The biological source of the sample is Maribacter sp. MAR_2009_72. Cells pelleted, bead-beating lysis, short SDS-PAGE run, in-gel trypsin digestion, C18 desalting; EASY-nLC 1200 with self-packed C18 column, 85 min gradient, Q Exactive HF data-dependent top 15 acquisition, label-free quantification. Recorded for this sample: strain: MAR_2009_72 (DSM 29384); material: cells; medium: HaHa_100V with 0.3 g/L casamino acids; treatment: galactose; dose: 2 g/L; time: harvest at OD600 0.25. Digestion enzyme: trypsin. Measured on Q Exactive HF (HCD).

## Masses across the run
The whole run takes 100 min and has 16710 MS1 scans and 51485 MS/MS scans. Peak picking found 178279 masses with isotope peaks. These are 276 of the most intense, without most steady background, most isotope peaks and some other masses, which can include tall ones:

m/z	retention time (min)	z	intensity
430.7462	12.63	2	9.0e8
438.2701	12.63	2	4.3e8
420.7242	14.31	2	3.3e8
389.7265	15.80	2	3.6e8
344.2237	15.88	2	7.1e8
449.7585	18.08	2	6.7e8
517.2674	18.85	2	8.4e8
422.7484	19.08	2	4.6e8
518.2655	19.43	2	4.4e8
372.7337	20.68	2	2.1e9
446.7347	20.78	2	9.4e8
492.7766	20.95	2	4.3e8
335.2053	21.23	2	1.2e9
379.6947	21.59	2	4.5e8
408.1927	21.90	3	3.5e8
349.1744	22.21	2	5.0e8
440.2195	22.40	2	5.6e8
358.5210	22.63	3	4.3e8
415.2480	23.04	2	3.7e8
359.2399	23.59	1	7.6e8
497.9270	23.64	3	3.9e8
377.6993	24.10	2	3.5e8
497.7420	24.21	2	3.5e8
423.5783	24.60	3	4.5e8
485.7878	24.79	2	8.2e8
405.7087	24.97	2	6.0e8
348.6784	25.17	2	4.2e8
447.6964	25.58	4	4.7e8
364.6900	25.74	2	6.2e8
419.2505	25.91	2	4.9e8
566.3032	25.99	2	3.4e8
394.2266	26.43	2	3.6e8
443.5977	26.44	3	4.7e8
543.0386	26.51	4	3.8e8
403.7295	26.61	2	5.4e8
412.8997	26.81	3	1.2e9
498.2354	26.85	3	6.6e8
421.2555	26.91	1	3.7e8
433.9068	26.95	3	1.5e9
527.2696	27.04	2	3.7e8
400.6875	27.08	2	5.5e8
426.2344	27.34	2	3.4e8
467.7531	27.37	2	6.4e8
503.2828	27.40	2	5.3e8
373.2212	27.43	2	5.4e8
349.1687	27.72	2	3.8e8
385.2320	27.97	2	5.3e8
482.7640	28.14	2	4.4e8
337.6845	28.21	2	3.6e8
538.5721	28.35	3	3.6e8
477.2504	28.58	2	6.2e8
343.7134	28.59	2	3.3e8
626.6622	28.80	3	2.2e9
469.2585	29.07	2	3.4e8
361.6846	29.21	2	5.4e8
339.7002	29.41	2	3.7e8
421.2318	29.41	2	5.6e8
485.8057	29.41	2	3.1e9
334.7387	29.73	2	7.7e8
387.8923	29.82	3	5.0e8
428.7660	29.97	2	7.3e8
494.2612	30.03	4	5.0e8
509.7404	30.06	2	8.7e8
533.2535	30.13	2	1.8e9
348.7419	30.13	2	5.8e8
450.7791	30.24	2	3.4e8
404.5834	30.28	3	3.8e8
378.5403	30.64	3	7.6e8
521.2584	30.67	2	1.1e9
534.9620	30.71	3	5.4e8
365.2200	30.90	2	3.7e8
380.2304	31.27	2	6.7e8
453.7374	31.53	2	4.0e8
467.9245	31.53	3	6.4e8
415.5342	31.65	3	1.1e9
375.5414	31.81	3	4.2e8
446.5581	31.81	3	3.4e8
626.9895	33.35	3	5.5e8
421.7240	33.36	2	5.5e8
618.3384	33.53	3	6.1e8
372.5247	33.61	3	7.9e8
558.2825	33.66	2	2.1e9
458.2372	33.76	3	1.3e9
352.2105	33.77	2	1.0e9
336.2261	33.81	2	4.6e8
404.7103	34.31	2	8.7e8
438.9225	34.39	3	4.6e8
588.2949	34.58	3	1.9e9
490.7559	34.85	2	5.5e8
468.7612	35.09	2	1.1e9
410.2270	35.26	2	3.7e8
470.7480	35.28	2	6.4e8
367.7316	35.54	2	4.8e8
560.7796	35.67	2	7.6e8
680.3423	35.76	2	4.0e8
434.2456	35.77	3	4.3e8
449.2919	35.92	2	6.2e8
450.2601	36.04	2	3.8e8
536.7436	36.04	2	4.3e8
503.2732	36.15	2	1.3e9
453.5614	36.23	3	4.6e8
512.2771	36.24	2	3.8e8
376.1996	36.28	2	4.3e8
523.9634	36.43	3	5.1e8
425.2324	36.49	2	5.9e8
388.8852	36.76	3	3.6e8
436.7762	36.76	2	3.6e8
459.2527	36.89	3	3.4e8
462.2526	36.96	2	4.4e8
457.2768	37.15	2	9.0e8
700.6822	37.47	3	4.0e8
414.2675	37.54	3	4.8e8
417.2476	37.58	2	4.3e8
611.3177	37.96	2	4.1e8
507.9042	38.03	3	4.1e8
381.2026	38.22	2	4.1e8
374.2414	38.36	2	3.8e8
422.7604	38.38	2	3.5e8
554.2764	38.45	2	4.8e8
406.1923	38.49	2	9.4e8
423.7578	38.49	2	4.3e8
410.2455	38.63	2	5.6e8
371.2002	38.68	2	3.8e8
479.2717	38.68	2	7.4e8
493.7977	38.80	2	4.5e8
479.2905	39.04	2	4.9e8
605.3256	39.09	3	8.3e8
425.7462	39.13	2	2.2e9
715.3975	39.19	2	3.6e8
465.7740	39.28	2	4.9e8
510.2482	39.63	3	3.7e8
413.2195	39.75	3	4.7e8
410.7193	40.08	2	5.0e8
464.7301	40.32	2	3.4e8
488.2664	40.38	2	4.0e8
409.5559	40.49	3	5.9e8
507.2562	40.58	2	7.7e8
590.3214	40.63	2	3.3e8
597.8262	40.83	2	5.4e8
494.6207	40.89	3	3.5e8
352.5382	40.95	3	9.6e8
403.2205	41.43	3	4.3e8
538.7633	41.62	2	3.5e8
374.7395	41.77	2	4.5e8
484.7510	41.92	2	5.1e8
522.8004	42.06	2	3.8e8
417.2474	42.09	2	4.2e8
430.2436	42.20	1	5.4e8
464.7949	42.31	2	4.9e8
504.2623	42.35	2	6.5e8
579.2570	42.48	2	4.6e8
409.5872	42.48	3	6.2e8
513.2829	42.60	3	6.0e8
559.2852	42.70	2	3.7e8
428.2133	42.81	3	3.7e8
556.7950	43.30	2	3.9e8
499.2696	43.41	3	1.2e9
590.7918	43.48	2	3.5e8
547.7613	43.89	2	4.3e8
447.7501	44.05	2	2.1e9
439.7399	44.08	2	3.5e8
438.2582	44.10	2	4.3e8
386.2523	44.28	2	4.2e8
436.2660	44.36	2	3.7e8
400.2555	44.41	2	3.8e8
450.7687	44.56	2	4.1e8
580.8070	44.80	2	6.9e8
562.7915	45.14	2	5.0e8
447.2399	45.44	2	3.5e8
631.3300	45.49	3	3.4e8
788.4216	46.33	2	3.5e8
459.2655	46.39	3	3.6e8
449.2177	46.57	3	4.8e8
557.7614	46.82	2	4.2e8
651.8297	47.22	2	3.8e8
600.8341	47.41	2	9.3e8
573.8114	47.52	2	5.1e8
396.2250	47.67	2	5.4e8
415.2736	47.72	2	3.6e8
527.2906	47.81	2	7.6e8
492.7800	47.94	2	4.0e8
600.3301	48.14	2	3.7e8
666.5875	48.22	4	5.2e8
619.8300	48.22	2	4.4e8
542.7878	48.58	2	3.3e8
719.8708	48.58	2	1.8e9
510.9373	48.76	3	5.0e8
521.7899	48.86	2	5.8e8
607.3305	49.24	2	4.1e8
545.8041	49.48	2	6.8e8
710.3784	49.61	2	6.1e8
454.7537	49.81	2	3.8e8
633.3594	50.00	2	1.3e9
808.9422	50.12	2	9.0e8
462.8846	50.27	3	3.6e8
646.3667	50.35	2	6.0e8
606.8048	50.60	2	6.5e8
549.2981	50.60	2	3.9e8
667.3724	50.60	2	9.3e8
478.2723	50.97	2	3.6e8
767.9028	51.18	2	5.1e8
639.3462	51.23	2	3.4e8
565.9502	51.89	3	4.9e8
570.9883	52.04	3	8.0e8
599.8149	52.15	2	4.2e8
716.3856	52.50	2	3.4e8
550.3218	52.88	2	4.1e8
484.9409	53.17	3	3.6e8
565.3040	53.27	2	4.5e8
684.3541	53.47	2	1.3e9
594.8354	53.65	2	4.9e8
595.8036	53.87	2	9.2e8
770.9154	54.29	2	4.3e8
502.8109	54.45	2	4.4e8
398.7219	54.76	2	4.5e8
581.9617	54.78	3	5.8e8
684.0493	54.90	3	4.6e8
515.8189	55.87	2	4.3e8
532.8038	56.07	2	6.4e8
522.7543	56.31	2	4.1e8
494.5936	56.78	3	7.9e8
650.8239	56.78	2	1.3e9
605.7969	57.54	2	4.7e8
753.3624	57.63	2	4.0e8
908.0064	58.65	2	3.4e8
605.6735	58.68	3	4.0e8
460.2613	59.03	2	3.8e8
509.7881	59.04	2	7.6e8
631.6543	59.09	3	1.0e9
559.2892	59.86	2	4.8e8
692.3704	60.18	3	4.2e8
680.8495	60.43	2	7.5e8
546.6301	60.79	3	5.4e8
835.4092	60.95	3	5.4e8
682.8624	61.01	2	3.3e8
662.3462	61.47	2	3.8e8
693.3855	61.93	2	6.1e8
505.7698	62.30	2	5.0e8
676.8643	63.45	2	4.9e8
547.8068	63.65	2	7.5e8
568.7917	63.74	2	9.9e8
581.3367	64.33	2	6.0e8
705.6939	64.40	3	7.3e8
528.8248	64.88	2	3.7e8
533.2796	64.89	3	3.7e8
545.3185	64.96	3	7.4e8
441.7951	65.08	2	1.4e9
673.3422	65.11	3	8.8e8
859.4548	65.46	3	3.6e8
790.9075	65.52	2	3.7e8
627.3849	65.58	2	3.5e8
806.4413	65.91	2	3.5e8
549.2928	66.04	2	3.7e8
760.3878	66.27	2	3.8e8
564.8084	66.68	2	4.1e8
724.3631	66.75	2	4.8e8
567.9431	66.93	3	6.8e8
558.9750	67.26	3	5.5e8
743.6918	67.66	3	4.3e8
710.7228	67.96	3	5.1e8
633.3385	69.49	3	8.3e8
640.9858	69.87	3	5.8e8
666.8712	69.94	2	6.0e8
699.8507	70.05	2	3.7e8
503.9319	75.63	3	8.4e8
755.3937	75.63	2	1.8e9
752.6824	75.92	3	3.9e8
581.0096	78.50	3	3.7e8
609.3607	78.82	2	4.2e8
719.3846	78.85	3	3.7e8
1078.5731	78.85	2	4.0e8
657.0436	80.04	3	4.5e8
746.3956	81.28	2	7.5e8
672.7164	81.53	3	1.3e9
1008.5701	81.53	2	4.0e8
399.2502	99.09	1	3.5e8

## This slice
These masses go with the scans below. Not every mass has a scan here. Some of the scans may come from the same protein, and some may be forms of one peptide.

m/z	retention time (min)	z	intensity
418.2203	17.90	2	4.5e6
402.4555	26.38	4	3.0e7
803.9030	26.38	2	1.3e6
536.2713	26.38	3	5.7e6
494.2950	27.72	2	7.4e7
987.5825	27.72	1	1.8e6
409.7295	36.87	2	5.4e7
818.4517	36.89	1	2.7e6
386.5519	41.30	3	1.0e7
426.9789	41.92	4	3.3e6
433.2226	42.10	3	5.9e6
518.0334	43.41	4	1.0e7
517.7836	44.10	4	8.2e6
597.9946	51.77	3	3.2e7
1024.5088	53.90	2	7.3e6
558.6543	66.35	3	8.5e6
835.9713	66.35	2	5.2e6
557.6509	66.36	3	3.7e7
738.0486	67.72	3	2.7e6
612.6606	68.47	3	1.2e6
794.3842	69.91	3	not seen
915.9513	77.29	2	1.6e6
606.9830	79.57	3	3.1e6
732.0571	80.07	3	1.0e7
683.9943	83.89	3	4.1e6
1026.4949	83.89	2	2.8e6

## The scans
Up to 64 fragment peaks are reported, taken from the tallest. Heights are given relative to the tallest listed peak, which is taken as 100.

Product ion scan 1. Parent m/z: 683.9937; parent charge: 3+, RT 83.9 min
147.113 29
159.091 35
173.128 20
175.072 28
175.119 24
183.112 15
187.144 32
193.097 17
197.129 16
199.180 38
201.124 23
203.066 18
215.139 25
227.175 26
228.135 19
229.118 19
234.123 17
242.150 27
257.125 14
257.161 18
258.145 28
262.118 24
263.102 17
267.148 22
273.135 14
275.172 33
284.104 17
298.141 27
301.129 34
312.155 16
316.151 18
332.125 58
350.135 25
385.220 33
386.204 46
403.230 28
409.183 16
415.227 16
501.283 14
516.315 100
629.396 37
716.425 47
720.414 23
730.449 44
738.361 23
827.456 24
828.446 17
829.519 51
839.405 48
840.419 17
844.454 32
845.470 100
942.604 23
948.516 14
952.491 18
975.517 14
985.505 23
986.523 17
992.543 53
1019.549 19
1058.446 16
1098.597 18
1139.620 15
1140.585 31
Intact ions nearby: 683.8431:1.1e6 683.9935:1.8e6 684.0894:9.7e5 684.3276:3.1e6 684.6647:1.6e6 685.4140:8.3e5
Shortlist:
1. DSFFNWNFFDTILQQK (prob. 0.99)
Fragment ions:
- 147.113: y1
- 275.172: y2
- 403.230: y3
- 516.315: y4
- 629.396: y5
- 730.449: y6
- 845.470: y7
- 992.543: y8
- 1139.620: y9
- 203.066: b2
- 350.135: b3
- 1058.446: b8
- 257.161: y2-H2O
- 258.145: y2-NH3
- 385.220: y3-H2O
- 386.204: y3-NH3
- 827.456: y7-H2O
- 828.446: y7-NH3
- 975.517: y8-NH3
- 332.125: b3-H2O
- 175.072: a2
- 187.144: int(TI-CO)
- 197.129: int(TI-H2O)
- 199.180: int(IL-CO)
- 215.139: int(TI)
- 227.175: int(IL)
- 234.123: int(FN-CO)
- 242.150: int(LQ)
- 257.125: int(QQ)
- 262.118: int(FN)
- 263.102: int(FD)
- 273.135: int(NW-CO)
- 301.129: int(NW)
- 159.091: W immonium

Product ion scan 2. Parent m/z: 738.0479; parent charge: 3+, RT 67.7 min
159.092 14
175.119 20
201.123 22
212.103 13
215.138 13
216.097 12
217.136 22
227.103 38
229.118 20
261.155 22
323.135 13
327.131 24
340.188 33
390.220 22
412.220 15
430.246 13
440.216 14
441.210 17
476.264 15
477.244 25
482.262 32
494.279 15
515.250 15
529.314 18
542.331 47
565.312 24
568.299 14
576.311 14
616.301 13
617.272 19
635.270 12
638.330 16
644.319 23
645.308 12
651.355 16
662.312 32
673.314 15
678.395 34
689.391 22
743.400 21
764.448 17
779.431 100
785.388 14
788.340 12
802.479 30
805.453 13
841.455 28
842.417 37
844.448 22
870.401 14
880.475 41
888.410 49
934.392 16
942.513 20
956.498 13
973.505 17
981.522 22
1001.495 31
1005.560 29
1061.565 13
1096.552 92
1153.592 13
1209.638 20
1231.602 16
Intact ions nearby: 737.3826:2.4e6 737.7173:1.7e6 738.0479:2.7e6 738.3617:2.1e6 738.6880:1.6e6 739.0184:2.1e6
Shortlist: none found

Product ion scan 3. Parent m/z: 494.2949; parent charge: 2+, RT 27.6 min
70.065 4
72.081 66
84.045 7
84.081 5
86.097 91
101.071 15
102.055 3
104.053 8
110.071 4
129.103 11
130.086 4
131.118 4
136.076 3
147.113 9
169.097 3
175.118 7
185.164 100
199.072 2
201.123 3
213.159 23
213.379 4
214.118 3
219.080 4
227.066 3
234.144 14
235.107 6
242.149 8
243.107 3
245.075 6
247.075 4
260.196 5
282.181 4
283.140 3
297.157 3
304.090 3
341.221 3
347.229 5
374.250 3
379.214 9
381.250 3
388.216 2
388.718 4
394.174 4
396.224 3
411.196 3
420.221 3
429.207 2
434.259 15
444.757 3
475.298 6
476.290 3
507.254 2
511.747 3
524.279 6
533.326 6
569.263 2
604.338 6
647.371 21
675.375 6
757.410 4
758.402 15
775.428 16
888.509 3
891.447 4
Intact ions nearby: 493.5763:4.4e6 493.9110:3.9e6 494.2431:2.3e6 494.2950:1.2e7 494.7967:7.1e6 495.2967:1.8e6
Shortlist:
1. VLQNVSISK (prob. 0.98)
Fragment ions:
- 147.113: y1
- 234.144: y2
- 347.229: y3
- 434.259: y4
- 533.326: y5
- 647.371: y6
- 775.428: y7
- 388.216: y7^2
- 888.509: y8
- 444.757: y8^2
- 213.159: b2
- 341.221: b3
- 129.103: y1-H2O
- 130.086: y1-NH3
- 757.410: y7-H2O
- 758.402: y7-NH3
- 379.214: y7-H2O^2
- 185.164: a2
- 201.123: int(SI)
- 214.118: int(NV)
- 242.149: int(LQ)
- 243.107: int(QN)
- 429.207: int(QNVS)
- 72.081: V immonium
- 84.045: Q-NH3 immonium
- 84.081: K-NH3 immonium
- 86.097: L/I immonium
- 101.071: Q immonium
Probably co-isolated: LVEDMDTAETAKR/3 at m/z 493.58, with y1 175.118, y3 374.250, y4 475.298, y5 604.338, y6 675.375, y8 891.447

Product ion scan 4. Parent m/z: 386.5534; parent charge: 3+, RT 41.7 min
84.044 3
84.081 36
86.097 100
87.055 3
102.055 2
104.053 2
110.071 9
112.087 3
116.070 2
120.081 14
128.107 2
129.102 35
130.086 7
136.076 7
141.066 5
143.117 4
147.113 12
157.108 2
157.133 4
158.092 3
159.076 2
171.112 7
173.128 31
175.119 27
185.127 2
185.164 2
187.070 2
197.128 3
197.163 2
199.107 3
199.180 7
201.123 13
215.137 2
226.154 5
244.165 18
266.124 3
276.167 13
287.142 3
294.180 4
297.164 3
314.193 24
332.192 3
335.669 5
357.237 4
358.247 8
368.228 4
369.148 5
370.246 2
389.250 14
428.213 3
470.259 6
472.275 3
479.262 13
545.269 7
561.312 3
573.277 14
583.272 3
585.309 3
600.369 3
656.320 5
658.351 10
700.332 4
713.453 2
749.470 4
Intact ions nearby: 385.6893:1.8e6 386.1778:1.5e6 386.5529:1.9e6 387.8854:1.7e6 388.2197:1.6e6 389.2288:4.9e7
Shortlist:
1. SLEDLKDLPK (prob. 0.99)
Fragment ions:
- 147.113: y1
- 244.165: y2
- 472.275: y4
- 600.369: y5
- 713.453: y6
- 479.262: y8^2
- 201.123: b2
- 129.102: y1-H2O
- 130.086: y1-NH3
- 226.154: y2-H2O
- 470.259: y8-H2O^2
- 173.128: a2
- 84.044: E-H2O immonium
- 84.081: K-NH3 immonium
- 86.097: L/I immonium
- 102.055: E immonium

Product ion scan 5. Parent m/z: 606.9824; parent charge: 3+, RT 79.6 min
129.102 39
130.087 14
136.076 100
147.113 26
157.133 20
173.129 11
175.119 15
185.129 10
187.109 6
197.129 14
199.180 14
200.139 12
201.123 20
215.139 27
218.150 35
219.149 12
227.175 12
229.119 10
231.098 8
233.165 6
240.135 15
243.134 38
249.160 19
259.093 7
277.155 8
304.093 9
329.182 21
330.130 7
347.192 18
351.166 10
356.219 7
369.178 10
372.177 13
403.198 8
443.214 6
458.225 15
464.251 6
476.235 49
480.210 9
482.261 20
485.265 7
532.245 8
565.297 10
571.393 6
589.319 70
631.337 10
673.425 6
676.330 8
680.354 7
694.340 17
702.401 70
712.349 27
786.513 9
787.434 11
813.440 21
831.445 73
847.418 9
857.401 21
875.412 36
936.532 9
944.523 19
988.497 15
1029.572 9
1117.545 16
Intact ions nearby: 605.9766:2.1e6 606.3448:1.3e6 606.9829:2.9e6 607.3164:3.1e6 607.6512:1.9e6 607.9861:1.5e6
Shortlist:
1. (-17.03)-QKELTEYLELLEEAK (prob. 0.99)
Fragment ions:
- 147.113: y1
- 218.150: y2
- 347.192: y3
- 476.235: y4
- 589.319: y5
- 702.401: y6
- 831.445: y7
- 944.523: y8
- 240.135: b2
- 369.178: b3
- 482.261: b4
- 712.349: b6
- 875.412: b7
- 988.497: b8
- 1117.545: b9
- 129.102: y1-H2O
- 130.087: y1-NH3
- 200.139: y2-H2O
- 201.123: y2-NH3
- 329.182: y3-H2O
- 458.225: y4-H2O
- 813.440: y7-H2O
- 351.166: b3-H2O
- 464.251: b4-H2O
- 565.297: b5-H2O
- 694.340: b6-H2O
- 857.401: b7-H2O
- 847.418: a7
- 197.129: int(LT-H2O)
- 199.180: int(LL-CO)
- 215.139: int(LT)
- 227.175: int(LL)
- 231.098: int(TE)
- 243.134: int(EL)
- 249.160: int(YL-CO)
- 259.093: int(EE)
- 277.155: int(YL)
- 330.130: int(EEA)
- 356.219: int(LEL)
- 372.177: int(LEE)
- 443.214: int(LEEA)
- 136.076: Y immonium

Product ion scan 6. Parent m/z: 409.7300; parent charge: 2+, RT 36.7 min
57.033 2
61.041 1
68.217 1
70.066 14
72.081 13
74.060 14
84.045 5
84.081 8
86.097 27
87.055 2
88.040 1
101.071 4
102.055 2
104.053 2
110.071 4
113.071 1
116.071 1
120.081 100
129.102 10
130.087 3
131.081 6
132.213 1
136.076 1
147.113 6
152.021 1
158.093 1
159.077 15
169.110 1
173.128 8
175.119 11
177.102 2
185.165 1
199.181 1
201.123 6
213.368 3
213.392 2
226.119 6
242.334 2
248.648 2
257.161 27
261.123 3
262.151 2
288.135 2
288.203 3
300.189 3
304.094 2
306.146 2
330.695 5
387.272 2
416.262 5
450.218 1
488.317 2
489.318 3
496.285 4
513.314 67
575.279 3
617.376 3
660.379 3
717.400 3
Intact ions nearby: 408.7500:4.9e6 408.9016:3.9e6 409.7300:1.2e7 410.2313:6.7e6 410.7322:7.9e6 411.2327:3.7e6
Shortlist:
1. TGFPQLR (prob. 0.99)
Fragment ions:
- 175.119: y1
- 288.203: y2
- 416.262: y3
- 513.314: y4
- 257.161: y4^2
- 660.379: y5
- 330.695: y5^2
- 717.400: y6
- 159.077: b2
- 306.146: b3
- 158.093: y1-NH3
- 496.285: y4-NH3
- 248.648: y4-NH3^2
- 288.135: b3-H2O
- 74.060: a1
- 131.081: a2
- 226.119: int(PQ)
- 70.066: P immonium
- 84.045: Q-NH3 immonium
- 86.097: L/I immonium
- 101.071: Q immonium
- 120.081: F immonium

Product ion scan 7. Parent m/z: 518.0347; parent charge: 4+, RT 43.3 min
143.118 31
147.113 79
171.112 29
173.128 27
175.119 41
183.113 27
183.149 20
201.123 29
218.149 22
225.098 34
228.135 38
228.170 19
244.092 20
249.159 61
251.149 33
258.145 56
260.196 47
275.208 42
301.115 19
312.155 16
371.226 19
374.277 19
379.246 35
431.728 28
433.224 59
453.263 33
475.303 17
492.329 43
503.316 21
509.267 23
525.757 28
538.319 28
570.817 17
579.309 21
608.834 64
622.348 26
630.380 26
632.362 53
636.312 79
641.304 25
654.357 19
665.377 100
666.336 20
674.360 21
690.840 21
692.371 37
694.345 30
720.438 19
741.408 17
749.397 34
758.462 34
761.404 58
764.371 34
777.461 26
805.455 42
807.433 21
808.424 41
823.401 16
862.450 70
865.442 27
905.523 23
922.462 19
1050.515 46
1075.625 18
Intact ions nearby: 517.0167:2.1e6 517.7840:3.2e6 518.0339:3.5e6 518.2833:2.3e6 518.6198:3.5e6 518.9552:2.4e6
Shortlist:
1. KLHIIDQGLGMTEEEVKK via the M+1 peak (prob. 0.99)
Fragment ions:
- 147.113: y1
- 275.208: y2
- 374.277: y3
- 503.316: y4
- 632.362: y5
- 761.404: y6
- 862.450: y7
- 431.728: y7^2
- 1050.515: y9
- 525.757: y9^2
- 379.246: b3
- 492.329: b4
- 720.438: b6
- 905.523: b8
- 453.263: b8^2
- 1075.625: b10
- 538.319: b10^2
- 654.357: b12^2
- 666.336: y12-NH3^2
- 475.303: b4-NH3
- 228.135: int(GLG)
- 301.115: int(DQG)

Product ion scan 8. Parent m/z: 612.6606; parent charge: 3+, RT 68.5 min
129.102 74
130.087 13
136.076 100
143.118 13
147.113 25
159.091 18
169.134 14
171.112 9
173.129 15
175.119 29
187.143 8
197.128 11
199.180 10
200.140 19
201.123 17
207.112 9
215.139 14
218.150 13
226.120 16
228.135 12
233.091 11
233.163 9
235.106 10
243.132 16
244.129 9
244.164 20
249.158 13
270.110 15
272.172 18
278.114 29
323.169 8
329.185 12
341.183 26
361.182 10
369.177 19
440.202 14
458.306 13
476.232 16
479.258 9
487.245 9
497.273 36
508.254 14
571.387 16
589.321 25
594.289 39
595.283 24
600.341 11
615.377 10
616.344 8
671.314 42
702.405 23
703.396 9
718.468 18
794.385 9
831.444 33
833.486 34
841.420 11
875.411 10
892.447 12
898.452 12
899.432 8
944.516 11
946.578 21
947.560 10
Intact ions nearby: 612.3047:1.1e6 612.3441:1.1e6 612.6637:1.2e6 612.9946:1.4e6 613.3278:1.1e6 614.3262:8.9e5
Against scan 5, this peptide measures about 17.03 Da heavier. The peaks in common include that scan's y1, y2, y4, y5, y6, y7 and y8. Shifted by that mass: scan 5's b7 to 892.447.
Shortlist:
1. QKELTEYLELLEEAK (prob. 0.99)
Fragment ions:
- 147.113: y1
- 218.150: y2
- 476.232: y4
- 589.321: y5
- 702.405: y6
- 831.444: y7
- 944.516: y8
- 600.341: b5
- 892.447: b7
- 129.102: y1-H2O
- 130.087: y1-NH3
- 200.140: y2-H2O
- 201.123: y2-NH3
- 329.185: y3-H2O
- 369.177: b3-NH3
- 875.411: b7-NH3
- 136.076: Y immonium

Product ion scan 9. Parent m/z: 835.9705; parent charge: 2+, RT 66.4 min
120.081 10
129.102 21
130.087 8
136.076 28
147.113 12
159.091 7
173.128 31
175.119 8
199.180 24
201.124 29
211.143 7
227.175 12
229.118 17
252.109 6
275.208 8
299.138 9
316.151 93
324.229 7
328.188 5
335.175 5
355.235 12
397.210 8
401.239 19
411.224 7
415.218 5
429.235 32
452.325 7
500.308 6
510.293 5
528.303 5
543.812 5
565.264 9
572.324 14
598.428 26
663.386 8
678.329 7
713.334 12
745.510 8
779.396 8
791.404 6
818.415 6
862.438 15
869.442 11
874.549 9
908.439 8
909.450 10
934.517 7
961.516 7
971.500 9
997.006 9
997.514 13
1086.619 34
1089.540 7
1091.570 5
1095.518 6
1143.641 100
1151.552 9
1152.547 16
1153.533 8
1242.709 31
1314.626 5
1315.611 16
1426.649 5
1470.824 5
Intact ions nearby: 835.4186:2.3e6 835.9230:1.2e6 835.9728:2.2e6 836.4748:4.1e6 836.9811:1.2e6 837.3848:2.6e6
Shortlist:
1. SIDLVGPDEFPLLKK (prob. 0.99)
Fragment ions:
- 147.113: y1
- 275.208: y2
- 598.428: y5
- 1086.619: y9
- 543.812: y9^2
- 1143.641: y10
- 572.324: y10^2
- 1242.709: y11
- 1470.824: y13
- 201.124: b2
- 316.151: b3
- 429.235: b4
- 528.303: b5
- 129.102: y1-H2O
- 130.087: y1-NH3
- 411.224: b4-H2O
- 510.293: b5-H2O
- 779.396: b8-H2O
- 908.439: b9-H2O
- 1152.547: b11-H2O
- 173.128: a2
- 401.239: a4
- 500.308: a5
- 199.180: int(LL-CO)
- 211.143: int(PL)
- 227.175: int(LL)
- 229.118: int(ID)
- 324.229: int(PLL)
- 328.188: int(DLV)
- 452.325: int(PLLK)
- 120.081: F immonium
- 909.450: b9-H2O isotope

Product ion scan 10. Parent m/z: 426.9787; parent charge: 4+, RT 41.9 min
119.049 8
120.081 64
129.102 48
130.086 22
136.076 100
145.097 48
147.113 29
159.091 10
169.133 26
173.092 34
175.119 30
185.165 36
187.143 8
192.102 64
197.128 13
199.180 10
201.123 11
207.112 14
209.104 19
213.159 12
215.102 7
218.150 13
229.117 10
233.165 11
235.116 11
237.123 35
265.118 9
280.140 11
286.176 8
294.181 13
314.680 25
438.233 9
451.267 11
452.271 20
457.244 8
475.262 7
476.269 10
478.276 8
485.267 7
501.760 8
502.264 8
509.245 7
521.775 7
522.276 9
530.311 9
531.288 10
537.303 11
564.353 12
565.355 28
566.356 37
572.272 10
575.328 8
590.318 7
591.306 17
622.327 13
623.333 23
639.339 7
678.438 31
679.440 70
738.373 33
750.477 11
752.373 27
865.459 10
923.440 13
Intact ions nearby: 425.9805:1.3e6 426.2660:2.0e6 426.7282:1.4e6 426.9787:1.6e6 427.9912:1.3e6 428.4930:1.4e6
Shortlist:
1. YTPVLQHISAHYFK via the M+1 peak (prob. 0.98)
Fragment ions:
- 147.113: y1
- 294.181: y2
- 457.244: y3
- 752.373: y6
- 865.459: y7
- 501.760: y8^2
- 622.327: y10^2
- 265.118: b2
- 129.102: y1-H2O
- 130.086: y1-NH3
- 237.123: a2
- 478.276: int(VLQH)
- 575.328: int(PVLQH)
- 120.081: F immonium
- 136.076: Y immonium
- 502.264: y8^2 isotope

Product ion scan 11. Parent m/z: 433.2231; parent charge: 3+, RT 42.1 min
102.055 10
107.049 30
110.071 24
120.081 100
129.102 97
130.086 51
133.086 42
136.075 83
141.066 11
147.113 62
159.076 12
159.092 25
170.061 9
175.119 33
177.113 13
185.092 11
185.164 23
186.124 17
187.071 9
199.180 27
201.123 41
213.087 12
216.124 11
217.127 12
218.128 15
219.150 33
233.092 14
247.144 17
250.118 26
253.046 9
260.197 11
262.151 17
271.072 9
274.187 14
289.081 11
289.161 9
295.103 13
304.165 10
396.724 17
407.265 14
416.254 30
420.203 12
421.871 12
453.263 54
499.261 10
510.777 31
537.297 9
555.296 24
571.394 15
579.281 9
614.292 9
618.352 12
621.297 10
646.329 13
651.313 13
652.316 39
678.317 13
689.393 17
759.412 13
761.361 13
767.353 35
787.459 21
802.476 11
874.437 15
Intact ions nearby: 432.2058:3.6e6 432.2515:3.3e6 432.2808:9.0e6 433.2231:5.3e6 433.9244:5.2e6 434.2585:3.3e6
Shortlist:
1. NYDLNRDFIK (prob. 0.95)
Fragment ions:
- 147.113: y1
- 260.197: y2
- 407.265: y3
- 396.724: y6^2
- 453.263: y7^2
- 510.777: y8^2
- 129.102: y1-H2O
- 130.086: y1-NH3
- 250.118: a2
- 499.261: int(DLNR)
- 120.081: F immonium
- 136.075: Y immonium

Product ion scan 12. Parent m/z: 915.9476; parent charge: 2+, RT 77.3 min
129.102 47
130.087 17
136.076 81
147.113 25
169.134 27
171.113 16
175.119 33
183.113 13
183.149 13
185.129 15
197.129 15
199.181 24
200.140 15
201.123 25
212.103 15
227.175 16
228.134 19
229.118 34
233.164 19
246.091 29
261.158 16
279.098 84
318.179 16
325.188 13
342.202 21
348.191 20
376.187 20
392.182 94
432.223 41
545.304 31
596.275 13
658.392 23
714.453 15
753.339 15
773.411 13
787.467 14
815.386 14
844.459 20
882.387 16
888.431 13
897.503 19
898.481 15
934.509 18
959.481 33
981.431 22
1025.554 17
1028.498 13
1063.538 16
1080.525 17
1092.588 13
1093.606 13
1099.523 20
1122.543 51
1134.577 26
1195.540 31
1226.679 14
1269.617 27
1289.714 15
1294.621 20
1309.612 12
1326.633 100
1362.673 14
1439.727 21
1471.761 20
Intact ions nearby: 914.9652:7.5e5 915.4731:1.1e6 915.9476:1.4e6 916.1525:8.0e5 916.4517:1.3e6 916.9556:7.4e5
Shortlist:
1. YDLIGFYDADIINGNK (prob. 0.99)
Fragment ions:
- 147.113: y1
- 261.158: y2
- 318.179: y3
- 432.223: y4
- 545.304: y5
- 658.392: y6
- 773.411: y7
- 844.459: y8
- 959.481: y9
- 1122.543: y10
- 1269.617: y11
- 1326.633: y12
- 1439.727: y13
- 279.098: b2
- 392.182: b3
- 129.102: y1-H2O
- 130.087: y1-NH3
- 1309.612: y12-NH3
- 171.113: int(IG)
- 199.181: int(LI-CO)
- 200.140: int(IN-CO)
- 201.123: int(DL-CO)
- 227.175: int(LI)
- 228.134: int(IN)
- 229.118: int(DL)
- 342.202: int(DLI)
- 136.076: Y immonium

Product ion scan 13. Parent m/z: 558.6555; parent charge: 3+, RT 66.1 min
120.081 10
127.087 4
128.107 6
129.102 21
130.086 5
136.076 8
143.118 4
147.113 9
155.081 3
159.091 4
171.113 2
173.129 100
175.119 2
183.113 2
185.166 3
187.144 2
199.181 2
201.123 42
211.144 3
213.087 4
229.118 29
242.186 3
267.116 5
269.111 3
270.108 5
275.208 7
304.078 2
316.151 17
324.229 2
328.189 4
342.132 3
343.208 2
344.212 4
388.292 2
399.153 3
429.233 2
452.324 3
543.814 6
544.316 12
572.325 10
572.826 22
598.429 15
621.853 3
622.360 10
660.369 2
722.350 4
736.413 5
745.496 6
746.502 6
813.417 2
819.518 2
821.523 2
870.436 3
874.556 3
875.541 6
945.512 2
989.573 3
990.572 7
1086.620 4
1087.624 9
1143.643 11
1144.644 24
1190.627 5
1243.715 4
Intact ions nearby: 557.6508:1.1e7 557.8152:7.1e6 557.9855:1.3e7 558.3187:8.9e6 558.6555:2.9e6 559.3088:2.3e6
Shortlist:
1. SIDLVGPDEFPLLKK via the M+3 peak (prob. 0.99)
Fragment ions:
- 147.113: y1
- 275.208: y2
- 388.292: y3
- 598.429: y5
- 745.496: y6
- 989.573: y8
- 1086.620: y9
- 543.814: y9^2
- 1143.643: y10
- 572.325: y10^2
- 621.853: y11^2
- 201.123: b2
- 316.151: b3
- 429.233: b4
- 129.102: y1-H2O
- 130.086: y1-NH3
- 183.113: b2-H2O
- 173.129: a2
- 127.087: int(GP-CO)
- 155.081: int(GP)
- 211.144: int(PL)
- 213.087: int(PD)
- 229.118: int(ID)
- 242.186: int(LK)
- 270.108: int(GPD)
- 324.229: int(PLL)
- 328.189: int(DLV)
- 342.132: int(PDE)
- 399.153: int(GPDE)
- 452.324: int(PLLK)
- 120.081: F immonium
- 544.316: y9^2 isotope
- 572.826: y10^2 isotope
- 622.360: y11^2 isotope
- 746.502: y6 isotope
- 990.572: y8 isotope
- 1087.624: y9 isotope
- 1144.644: y10 isotope

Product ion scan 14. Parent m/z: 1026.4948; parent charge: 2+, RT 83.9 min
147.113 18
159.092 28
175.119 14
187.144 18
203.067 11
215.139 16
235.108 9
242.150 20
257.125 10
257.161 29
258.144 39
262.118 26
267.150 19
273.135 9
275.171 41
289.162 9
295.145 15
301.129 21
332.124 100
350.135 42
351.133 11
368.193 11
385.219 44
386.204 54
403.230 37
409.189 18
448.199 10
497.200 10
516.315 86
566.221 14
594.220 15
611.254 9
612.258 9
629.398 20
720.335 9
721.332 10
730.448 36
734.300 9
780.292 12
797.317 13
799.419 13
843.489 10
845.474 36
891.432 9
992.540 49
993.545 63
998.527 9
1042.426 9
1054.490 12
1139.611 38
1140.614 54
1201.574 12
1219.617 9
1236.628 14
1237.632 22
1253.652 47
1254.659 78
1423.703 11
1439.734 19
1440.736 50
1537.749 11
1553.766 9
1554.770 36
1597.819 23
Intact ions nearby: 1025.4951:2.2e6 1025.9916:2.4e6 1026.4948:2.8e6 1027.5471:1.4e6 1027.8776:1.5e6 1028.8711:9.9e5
Shortlist:
1. DSFFNWNFFDTILQQK via the M+2 peak (prob. 0.99)
Fragment ions:
- 147.113: y1
- 275.171: y2
- 403.230: y3
- 516.315: y4
- 629.398: y5
- 730.448: y6
- 845.474: y7
- 992.540: y8
- 1139.611: y9
- 1253.652: y10
- 1439.734: y11
- 1553.766: y12
- 203.067: b2
- 350.135: b3
- 497.200: b4
- 257.161: y2-H2O
- 258.144: y2-NH3
- 385.219: y3-H2O
- 386.204: y3-NH3
- 1236.628: y10-NH3
- 332.124: b3-H2O
- 594.220: b5-NH3
- 780.292: b6-NH3
- 187.144: int(TI-CO)
- 215.139: int(TI)
- 235.108: int(SF)
- 242.150: int(LQ)
- 257.125: int(QQ)
- 262.118: int(FN)
- 267.150: int(FF-CO)
- 273.135: int(NW-CO)
- 295.145: int(FF)
- 301.129: int(NW)
- 409.189: int(FFN)
- 448.199: int(FNW)
- 159.092: W immonium
- 993.545: y8 isotope
- 1140.614: y9 isotope
- 1237.632: y10-NH3 isotope
- 1254.659: y10 isotope
- 1440.736: y11 isotope
- 1554.770: y12 isotope

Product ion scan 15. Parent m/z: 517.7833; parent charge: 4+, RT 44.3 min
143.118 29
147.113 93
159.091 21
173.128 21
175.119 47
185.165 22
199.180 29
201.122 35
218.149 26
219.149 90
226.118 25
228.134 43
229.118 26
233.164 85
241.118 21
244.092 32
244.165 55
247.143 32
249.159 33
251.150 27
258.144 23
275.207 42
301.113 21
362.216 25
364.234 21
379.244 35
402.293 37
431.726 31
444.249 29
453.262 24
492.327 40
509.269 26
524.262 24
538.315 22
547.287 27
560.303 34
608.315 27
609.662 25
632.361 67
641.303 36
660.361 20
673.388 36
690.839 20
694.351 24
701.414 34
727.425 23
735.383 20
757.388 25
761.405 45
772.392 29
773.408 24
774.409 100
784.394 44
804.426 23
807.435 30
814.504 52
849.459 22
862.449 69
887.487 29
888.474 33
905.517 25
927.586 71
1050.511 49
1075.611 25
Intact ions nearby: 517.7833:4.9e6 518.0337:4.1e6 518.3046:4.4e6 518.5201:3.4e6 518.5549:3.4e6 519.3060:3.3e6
Shortlist:
1. KLHIIDQGLGMTEEEVKK (prob. 0.99)
Fragment ions:
- 147.113: y1
- 275.207: y2
- 632.361: y5
- 761.405: y6
- 862.449: y7
- 431.726: y7^2
- 1050.511: y9
- 379.244: b3
- 492.327: b4
- 905.517: b8
- 453.262: b8^2
- 538.315: b10^2
- 362.216: b3-NH3
- 228.134: int(GLG)
- 301.113: int(DQG)
- 364.234: int(LHI)

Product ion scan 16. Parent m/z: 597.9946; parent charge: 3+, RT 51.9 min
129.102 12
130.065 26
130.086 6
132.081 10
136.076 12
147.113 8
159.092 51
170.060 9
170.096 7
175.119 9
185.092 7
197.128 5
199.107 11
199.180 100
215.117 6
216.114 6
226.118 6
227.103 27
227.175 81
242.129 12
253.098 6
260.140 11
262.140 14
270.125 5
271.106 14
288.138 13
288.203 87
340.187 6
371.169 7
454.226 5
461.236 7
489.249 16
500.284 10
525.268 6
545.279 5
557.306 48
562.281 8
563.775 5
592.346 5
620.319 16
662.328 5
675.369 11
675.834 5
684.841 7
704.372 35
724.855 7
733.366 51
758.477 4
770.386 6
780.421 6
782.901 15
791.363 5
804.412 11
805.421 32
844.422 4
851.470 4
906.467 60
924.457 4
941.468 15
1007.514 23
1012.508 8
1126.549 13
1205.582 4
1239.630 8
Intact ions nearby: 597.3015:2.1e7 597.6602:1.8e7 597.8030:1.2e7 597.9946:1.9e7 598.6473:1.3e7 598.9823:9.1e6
Shortlist:
1. LIVPEINAHELTAQDK via the M+1 peak (prob. 0.99)
Fragment ions:
- 147.113: y1
- 262.140: y2
- 461.236: y4
- 562.281: y5
- 675.369: y6
- 804.412: y7
- 941.468: y8
- 1012.508: y9
- 1126.549: y10
- 563.775: y10^2
- 1239.630: y11
- 620.319: y11^2
- 684.841: y12^2
- 733.366: y13^2
- 489.249: y13^3
- 782.901: y14^2
- 227.175: b2
- 129.102: y1-H2O
- 130.086: y1-NH3
- 675.834: y12-H2O^2
- 724.855: y13-NH3^2
- 199.180: a2
- 340.187: int(PEI)
- 454.226: int(PEIN)
- 525.268: int(PEINA)
- 662.328: int(PEINAH)
- 805.421: y7 isotope

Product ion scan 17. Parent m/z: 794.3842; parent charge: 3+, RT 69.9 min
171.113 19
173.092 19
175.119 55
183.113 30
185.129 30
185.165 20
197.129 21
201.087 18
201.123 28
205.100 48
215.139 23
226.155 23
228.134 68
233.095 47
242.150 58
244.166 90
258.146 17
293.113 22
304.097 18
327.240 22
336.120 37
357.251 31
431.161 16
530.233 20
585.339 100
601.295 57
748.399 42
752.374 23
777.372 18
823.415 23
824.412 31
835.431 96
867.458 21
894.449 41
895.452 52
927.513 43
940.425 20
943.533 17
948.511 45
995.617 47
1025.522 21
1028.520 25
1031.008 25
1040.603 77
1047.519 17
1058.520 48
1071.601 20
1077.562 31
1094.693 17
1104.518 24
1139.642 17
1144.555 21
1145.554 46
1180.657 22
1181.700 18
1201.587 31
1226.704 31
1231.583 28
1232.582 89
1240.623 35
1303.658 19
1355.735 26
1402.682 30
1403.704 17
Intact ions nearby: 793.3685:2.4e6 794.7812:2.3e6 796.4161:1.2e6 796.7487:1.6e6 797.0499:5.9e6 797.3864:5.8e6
Shortlist:
1. ATISTMDGYTVYEISYPALER via the M+1 peak (prob. 0.90)
Fragment ions:
- 175.119: y1
- 585.339: y5
- 748.399: y6
- 835.431: y7
- 948.511: y8
- 1077.562: y9
- 1240.623: y10
- 173.092: b2
- 304.097: int(MDG)
- 336.120: int(DGY)

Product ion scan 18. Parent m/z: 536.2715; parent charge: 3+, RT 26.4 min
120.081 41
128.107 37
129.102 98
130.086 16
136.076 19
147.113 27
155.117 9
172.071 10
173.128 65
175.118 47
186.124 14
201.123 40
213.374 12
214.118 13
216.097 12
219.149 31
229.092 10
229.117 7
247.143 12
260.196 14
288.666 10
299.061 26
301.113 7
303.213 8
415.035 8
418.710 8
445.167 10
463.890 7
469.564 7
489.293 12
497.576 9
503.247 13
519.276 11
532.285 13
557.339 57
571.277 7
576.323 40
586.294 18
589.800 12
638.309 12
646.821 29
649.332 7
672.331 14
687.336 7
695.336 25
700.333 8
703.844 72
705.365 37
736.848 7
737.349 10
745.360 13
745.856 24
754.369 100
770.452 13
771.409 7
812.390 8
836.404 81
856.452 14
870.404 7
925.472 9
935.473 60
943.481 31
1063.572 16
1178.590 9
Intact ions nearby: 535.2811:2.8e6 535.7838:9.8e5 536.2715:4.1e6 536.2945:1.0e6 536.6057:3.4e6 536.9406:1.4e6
Shortlist:
1. VTNNDKVMESWKR (prob. 0.99)
Fragment ions:
- 175.118: y1
- 303.213: y2
- 489.293: y3
- 576.323: y4
- 288.666: y4^2
- 705.365: y5
- 836.404: y6
- 418.710: y6^2
- 935.473: y7
- 1063.572: y8
- 532.285: y8^2
- 1178.590: y9
- 589.800: y9^2
- 646.821: y10^2
- 703.844: y11^2
- 469.564: y11^3
- 754.369: y12^2
- 503.247: y12^3
- 201.123: b2
- 672.331: b6
- 638.309: y10-NH3^2
- 695.336: y11-NH3^2
- 745.360: y12-H2O^2
- 745.856: y12-NH3^2
- 173.128: a2
- 216.097: int(TN)
- 229.092: int(NN)
- 445.167: int(TNND)

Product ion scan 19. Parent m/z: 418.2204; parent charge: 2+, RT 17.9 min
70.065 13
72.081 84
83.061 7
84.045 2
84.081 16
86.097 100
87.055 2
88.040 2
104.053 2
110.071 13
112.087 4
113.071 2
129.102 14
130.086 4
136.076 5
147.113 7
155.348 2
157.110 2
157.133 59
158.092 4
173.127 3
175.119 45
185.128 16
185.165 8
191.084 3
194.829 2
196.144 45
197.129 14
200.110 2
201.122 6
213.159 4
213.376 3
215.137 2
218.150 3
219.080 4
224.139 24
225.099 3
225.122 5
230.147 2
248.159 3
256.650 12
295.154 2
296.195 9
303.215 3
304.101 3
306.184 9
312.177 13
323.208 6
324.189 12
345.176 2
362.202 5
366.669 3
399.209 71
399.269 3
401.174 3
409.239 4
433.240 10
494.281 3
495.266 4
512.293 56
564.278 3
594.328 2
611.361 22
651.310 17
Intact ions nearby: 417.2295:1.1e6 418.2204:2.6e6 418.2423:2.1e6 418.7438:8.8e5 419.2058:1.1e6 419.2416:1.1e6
Shortlist:
1. ALSMANTK (prob. 0.99)
Fragment ions:
- 147.113: y1
- 248.159: y2
- 362.202: y3
- 433.240: y4
- 564.278: y5
- 651.310: y6
- 185.128: b2
- 129.102: y1-H2O
- 130.086: y1-NH3
- 230.147: y2-H2O
- 345.176: y3-NH3
- 157.133: a2
- 84.081: K-NH3 immonium
- 86.097: L/I immonium
- 87.055: N immonium
- 104.053: M immonium

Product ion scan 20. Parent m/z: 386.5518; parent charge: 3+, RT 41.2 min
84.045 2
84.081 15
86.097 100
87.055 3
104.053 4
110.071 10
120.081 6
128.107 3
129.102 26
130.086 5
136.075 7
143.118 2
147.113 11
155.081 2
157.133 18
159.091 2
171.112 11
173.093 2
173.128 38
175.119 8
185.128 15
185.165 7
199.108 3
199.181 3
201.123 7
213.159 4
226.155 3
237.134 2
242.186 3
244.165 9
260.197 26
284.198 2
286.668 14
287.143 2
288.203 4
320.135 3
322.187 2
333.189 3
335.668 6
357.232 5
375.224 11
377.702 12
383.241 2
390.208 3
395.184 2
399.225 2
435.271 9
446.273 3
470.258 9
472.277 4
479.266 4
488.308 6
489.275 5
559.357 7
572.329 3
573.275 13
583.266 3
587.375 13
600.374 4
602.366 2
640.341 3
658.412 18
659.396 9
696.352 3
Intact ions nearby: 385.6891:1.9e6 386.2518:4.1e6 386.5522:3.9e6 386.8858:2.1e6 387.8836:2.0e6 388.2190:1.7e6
Same precursor as scan 4. Shared peaks include that scan's b2, y1, y2, y4, y5 and y8^2.
Shortlist:
1. SLEDLKDLPK (prob. 0.99)
Fragment ions:
- 147.113: y1
- 244.165: y2
- 472.277: y4
- 600.374: y5
- 357.232: y6^2
- 479.266: y8^2
- 201.123: b2
- 129.102: y1-H2O
- 130.086: y1-NH3
- 226.155: y2-H2O
- 470.258: y8-H2O^2
- 173.128: a2
- 84.045: E-H2O immonium
- 84.081: K-NH3 immonium
- 86.097: L/I immonium

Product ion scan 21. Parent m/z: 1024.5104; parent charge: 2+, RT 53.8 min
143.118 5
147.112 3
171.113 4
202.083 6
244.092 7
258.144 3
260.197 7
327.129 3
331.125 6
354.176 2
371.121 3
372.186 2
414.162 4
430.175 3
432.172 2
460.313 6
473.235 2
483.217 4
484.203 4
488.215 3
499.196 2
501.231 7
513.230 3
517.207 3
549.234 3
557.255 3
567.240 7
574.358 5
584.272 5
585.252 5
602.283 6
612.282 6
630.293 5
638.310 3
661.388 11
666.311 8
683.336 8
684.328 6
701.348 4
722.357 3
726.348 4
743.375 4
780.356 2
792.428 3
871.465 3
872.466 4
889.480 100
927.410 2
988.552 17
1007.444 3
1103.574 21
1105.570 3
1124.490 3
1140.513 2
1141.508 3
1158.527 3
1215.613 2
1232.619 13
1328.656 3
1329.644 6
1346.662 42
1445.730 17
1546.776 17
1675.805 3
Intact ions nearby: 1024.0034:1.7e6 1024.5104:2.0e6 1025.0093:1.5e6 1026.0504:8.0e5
Shortlist:
1. GLSNETVNEDVPMSNSILK via the M+1 peak (prob. 0.99)
Fragment ions:
- 147.112: y1
- 260.197: y2
- 460.313: y4
- 574.358: y5
- 661.388: y6
- 792.428: y7
- 889.480: y8
- 988.552: y9
- 1103.574: y10
- 1232.619: y11
- 1346.662: y12
- 1445.730: y13
- 1546.776: y14
- 1675.805: y15
- 171.113: b2
- 258.144: b3
- 372.186: b4
- 501.231: b5
- 602.283: b6
- 701.348: b7
- 1158.527: b11
- 871.465: y8-H2O
- 1328.656: y12-H2O
- 1329.644: y12-NH3
- 354.176: b4-H2O
- 483.217: b5-H2O
- 484.203: b5-NH3
- 584.272: b6-H2O
- 585.252: b6-NH3
- 683.336: b7-H2O
- 927.410: b9-NH3
- 1140.513: b11-H2O
- 1141.508: b11-NH3
- 143.118: a2
- 473.235: a5
- 202.083: int(SN)
- 244.092: int(NE)
- 331.125: int(SNE)
- 430.175: int(PMSN)
- 432.172: int(SNET)
- 517.207: int(PMSNS)
- 630.293: int(PMSNSI)
- 872.466: y8-H2O isotope

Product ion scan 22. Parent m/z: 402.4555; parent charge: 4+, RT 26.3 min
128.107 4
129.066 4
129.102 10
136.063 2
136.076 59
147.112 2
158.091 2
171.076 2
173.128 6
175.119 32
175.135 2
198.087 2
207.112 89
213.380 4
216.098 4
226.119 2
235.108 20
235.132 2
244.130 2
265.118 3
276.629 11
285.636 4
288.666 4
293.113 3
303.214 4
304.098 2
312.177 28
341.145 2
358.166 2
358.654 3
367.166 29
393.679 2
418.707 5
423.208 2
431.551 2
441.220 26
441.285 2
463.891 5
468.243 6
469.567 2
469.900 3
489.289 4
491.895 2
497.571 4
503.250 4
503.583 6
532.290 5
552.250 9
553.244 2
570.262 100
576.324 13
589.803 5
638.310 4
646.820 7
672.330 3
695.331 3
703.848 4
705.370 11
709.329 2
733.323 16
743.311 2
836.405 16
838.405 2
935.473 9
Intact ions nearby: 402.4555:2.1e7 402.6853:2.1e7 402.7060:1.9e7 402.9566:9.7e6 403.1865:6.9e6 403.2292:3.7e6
The same neutral mass as scan 18, in a different charge state and at about the same time. Shared peaks include scan 18's y6^2, y7, y8^2, y9^2, y10^2, y11^2, y11^3 and y12^3.
Shortlist:
1. VTNNDKVMESWKR (prob. 0.99)
Fragment ions:
- 175.119: y1
- 303.214: y2
- 489.289: y3
- 576.324: y4
- 288.666: y4^2
- 705.370: y5
- 836.405: y6
- 418.707: y6^2
- 935.473: y7
- 468.243: y7^2
- 532.290: y8^2
- 589.803: y9^2
- 646.820: y10^2
- 431.551: y10^3
- 703.848: y11^2
- 469.567: y11^3
- 503.250: y12^3
- 672.330: b6
- 158.091: y1-NH3
- 638.310: y10-NH3^2
- 695.331: y11-NH3^2
- 173.128: a2
- 469.900: y11^3 isotope
- 503.583: y12^3 isotope

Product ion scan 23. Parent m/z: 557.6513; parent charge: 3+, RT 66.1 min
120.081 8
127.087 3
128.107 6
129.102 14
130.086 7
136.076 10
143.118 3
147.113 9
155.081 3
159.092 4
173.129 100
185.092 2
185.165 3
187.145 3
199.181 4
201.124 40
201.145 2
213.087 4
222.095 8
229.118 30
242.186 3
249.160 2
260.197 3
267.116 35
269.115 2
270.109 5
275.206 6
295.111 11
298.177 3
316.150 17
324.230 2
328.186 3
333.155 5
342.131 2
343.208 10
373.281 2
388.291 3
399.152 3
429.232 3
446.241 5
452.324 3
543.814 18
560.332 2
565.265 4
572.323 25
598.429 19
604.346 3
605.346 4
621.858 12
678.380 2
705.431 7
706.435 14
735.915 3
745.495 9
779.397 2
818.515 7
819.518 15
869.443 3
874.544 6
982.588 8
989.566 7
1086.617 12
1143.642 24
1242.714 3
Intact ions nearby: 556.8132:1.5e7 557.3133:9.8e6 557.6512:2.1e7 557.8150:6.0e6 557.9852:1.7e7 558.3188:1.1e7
The same neutral mass as scan 9, at another charge and at about the same time. Shared peaks include scan 9's y1, y2, y5, y9, y9^2, y10, y10^2 and y11.
Shortlist:
1. SIDLVGPDEFPLLKK (prob. 0.99)
Fragment ions:
- 147.113: y1
- 275.206: y2
- 388.291: y3
- 598.429: y5
- 745.495: y6
- 874.544: y7
- 989.566: y8
- 1086.617: y9
- 543.814: y9^2
- 1143.642: y10
- 572.323: y10^2
- 1242.714: y11
- 621.858: y11^2
- 735.915: y13^2
- 201.124: b2
- 316.150: b3
- 429.232: b4
- 129.102: y1-H2O
- 130.086: y1-NH3
- 779.397: b8-H2O
- 173.129: a2
- 127.087: int(GP-CO)
- 155.081: int(GP)
- 185.092: int(PD-CO)
- 213.087: int(PD)
- 229.118: int(ID)
- 242.186: int(LK)
- 270.109: int(GPD)
- 324.230: int(PLL)
- 328.186: int(DLV)
- 342.131: int(PDE)
- 399.152: int(GPDE)
- 452.324: int(PLLK)
- 120.081: F immonium

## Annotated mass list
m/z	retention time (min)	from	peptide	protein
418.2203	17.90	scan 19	ALSMANTK	-
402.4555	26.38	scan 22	VTNNDKVMESWKR	-
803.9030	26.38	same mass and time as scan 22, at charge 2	VTNNDKVMESWKR	-
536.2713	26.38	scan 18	VTNNDKVMESWKR	-
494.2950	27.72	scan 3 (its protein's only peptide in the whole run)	VLQNVSISK	TonB-dependent receptor (A0A223V5F2) (rests on one peptide)
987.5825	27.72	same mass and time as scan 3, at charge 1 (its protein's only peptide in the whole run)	VLQNVSISK	TonB-dependent receptor (A0A223V5F2) (rests on one peptide)
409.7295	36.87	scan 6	TGFPQLR	-
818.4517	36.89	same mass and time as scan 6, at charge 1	TGFPQLR	-
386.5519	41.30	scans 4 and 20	SLEDLKDLPK	-
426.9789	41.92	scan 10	YTPVLQHISAHYFK via the M+1 peak	-
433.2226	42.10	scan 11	NYDLNRDFIK	Zinc carboxypeptidase (A0ABY0U2C3)
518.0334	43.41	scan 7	KLHIIDQGLGMTEEEVKK via the M+1 peak	-
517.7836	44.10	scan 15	KLHIIDQGLGMTEEEVKK	-
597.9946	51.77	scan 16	LIVPEINAHELTAQDK via the M+1 peak	-
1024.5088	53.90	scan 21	GLSNETVNEDVPMSNSILK via the M+1 peak	-
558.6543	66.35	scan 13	SIDLVGPDEFPLLKK via the M+3 peak	-
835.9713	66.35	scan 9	SIDLVGPDEFPLLKK	-
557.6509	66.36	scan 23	SIDLVGPDEFPLLKK	-
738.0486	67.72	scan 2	not assigned	-
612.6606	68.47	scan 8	QKELTEYLELLEEAK	-
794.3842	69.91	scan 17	ATISTMDGYTVYEISYPALER via the M+1 peak	-
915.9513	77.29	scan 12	YDLIGFYDADIINGNK	-
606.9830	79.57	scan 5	(-17.03)-QKELTEYLELLEEAK	-
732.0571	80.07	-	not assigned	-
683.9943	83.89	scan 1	DSFFNWNFFDTILQQK	Zinc carboxypeptidase (A0ABY0U2C3)
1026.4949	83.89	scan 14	DSFFNWNFFDTILQQK via the M+2 peak	Zinc carboxypeptidase (A0ABY0U2C3)

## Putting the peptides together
- Scans 1, 11 and 14: 2 peptides of Zinc carboxypeptidase (SAMN05192545_0468, A0ABY0U2C3, Maribacter dokdonensis). These scans cover residues 169-178 and 497-512 of its 580 residues.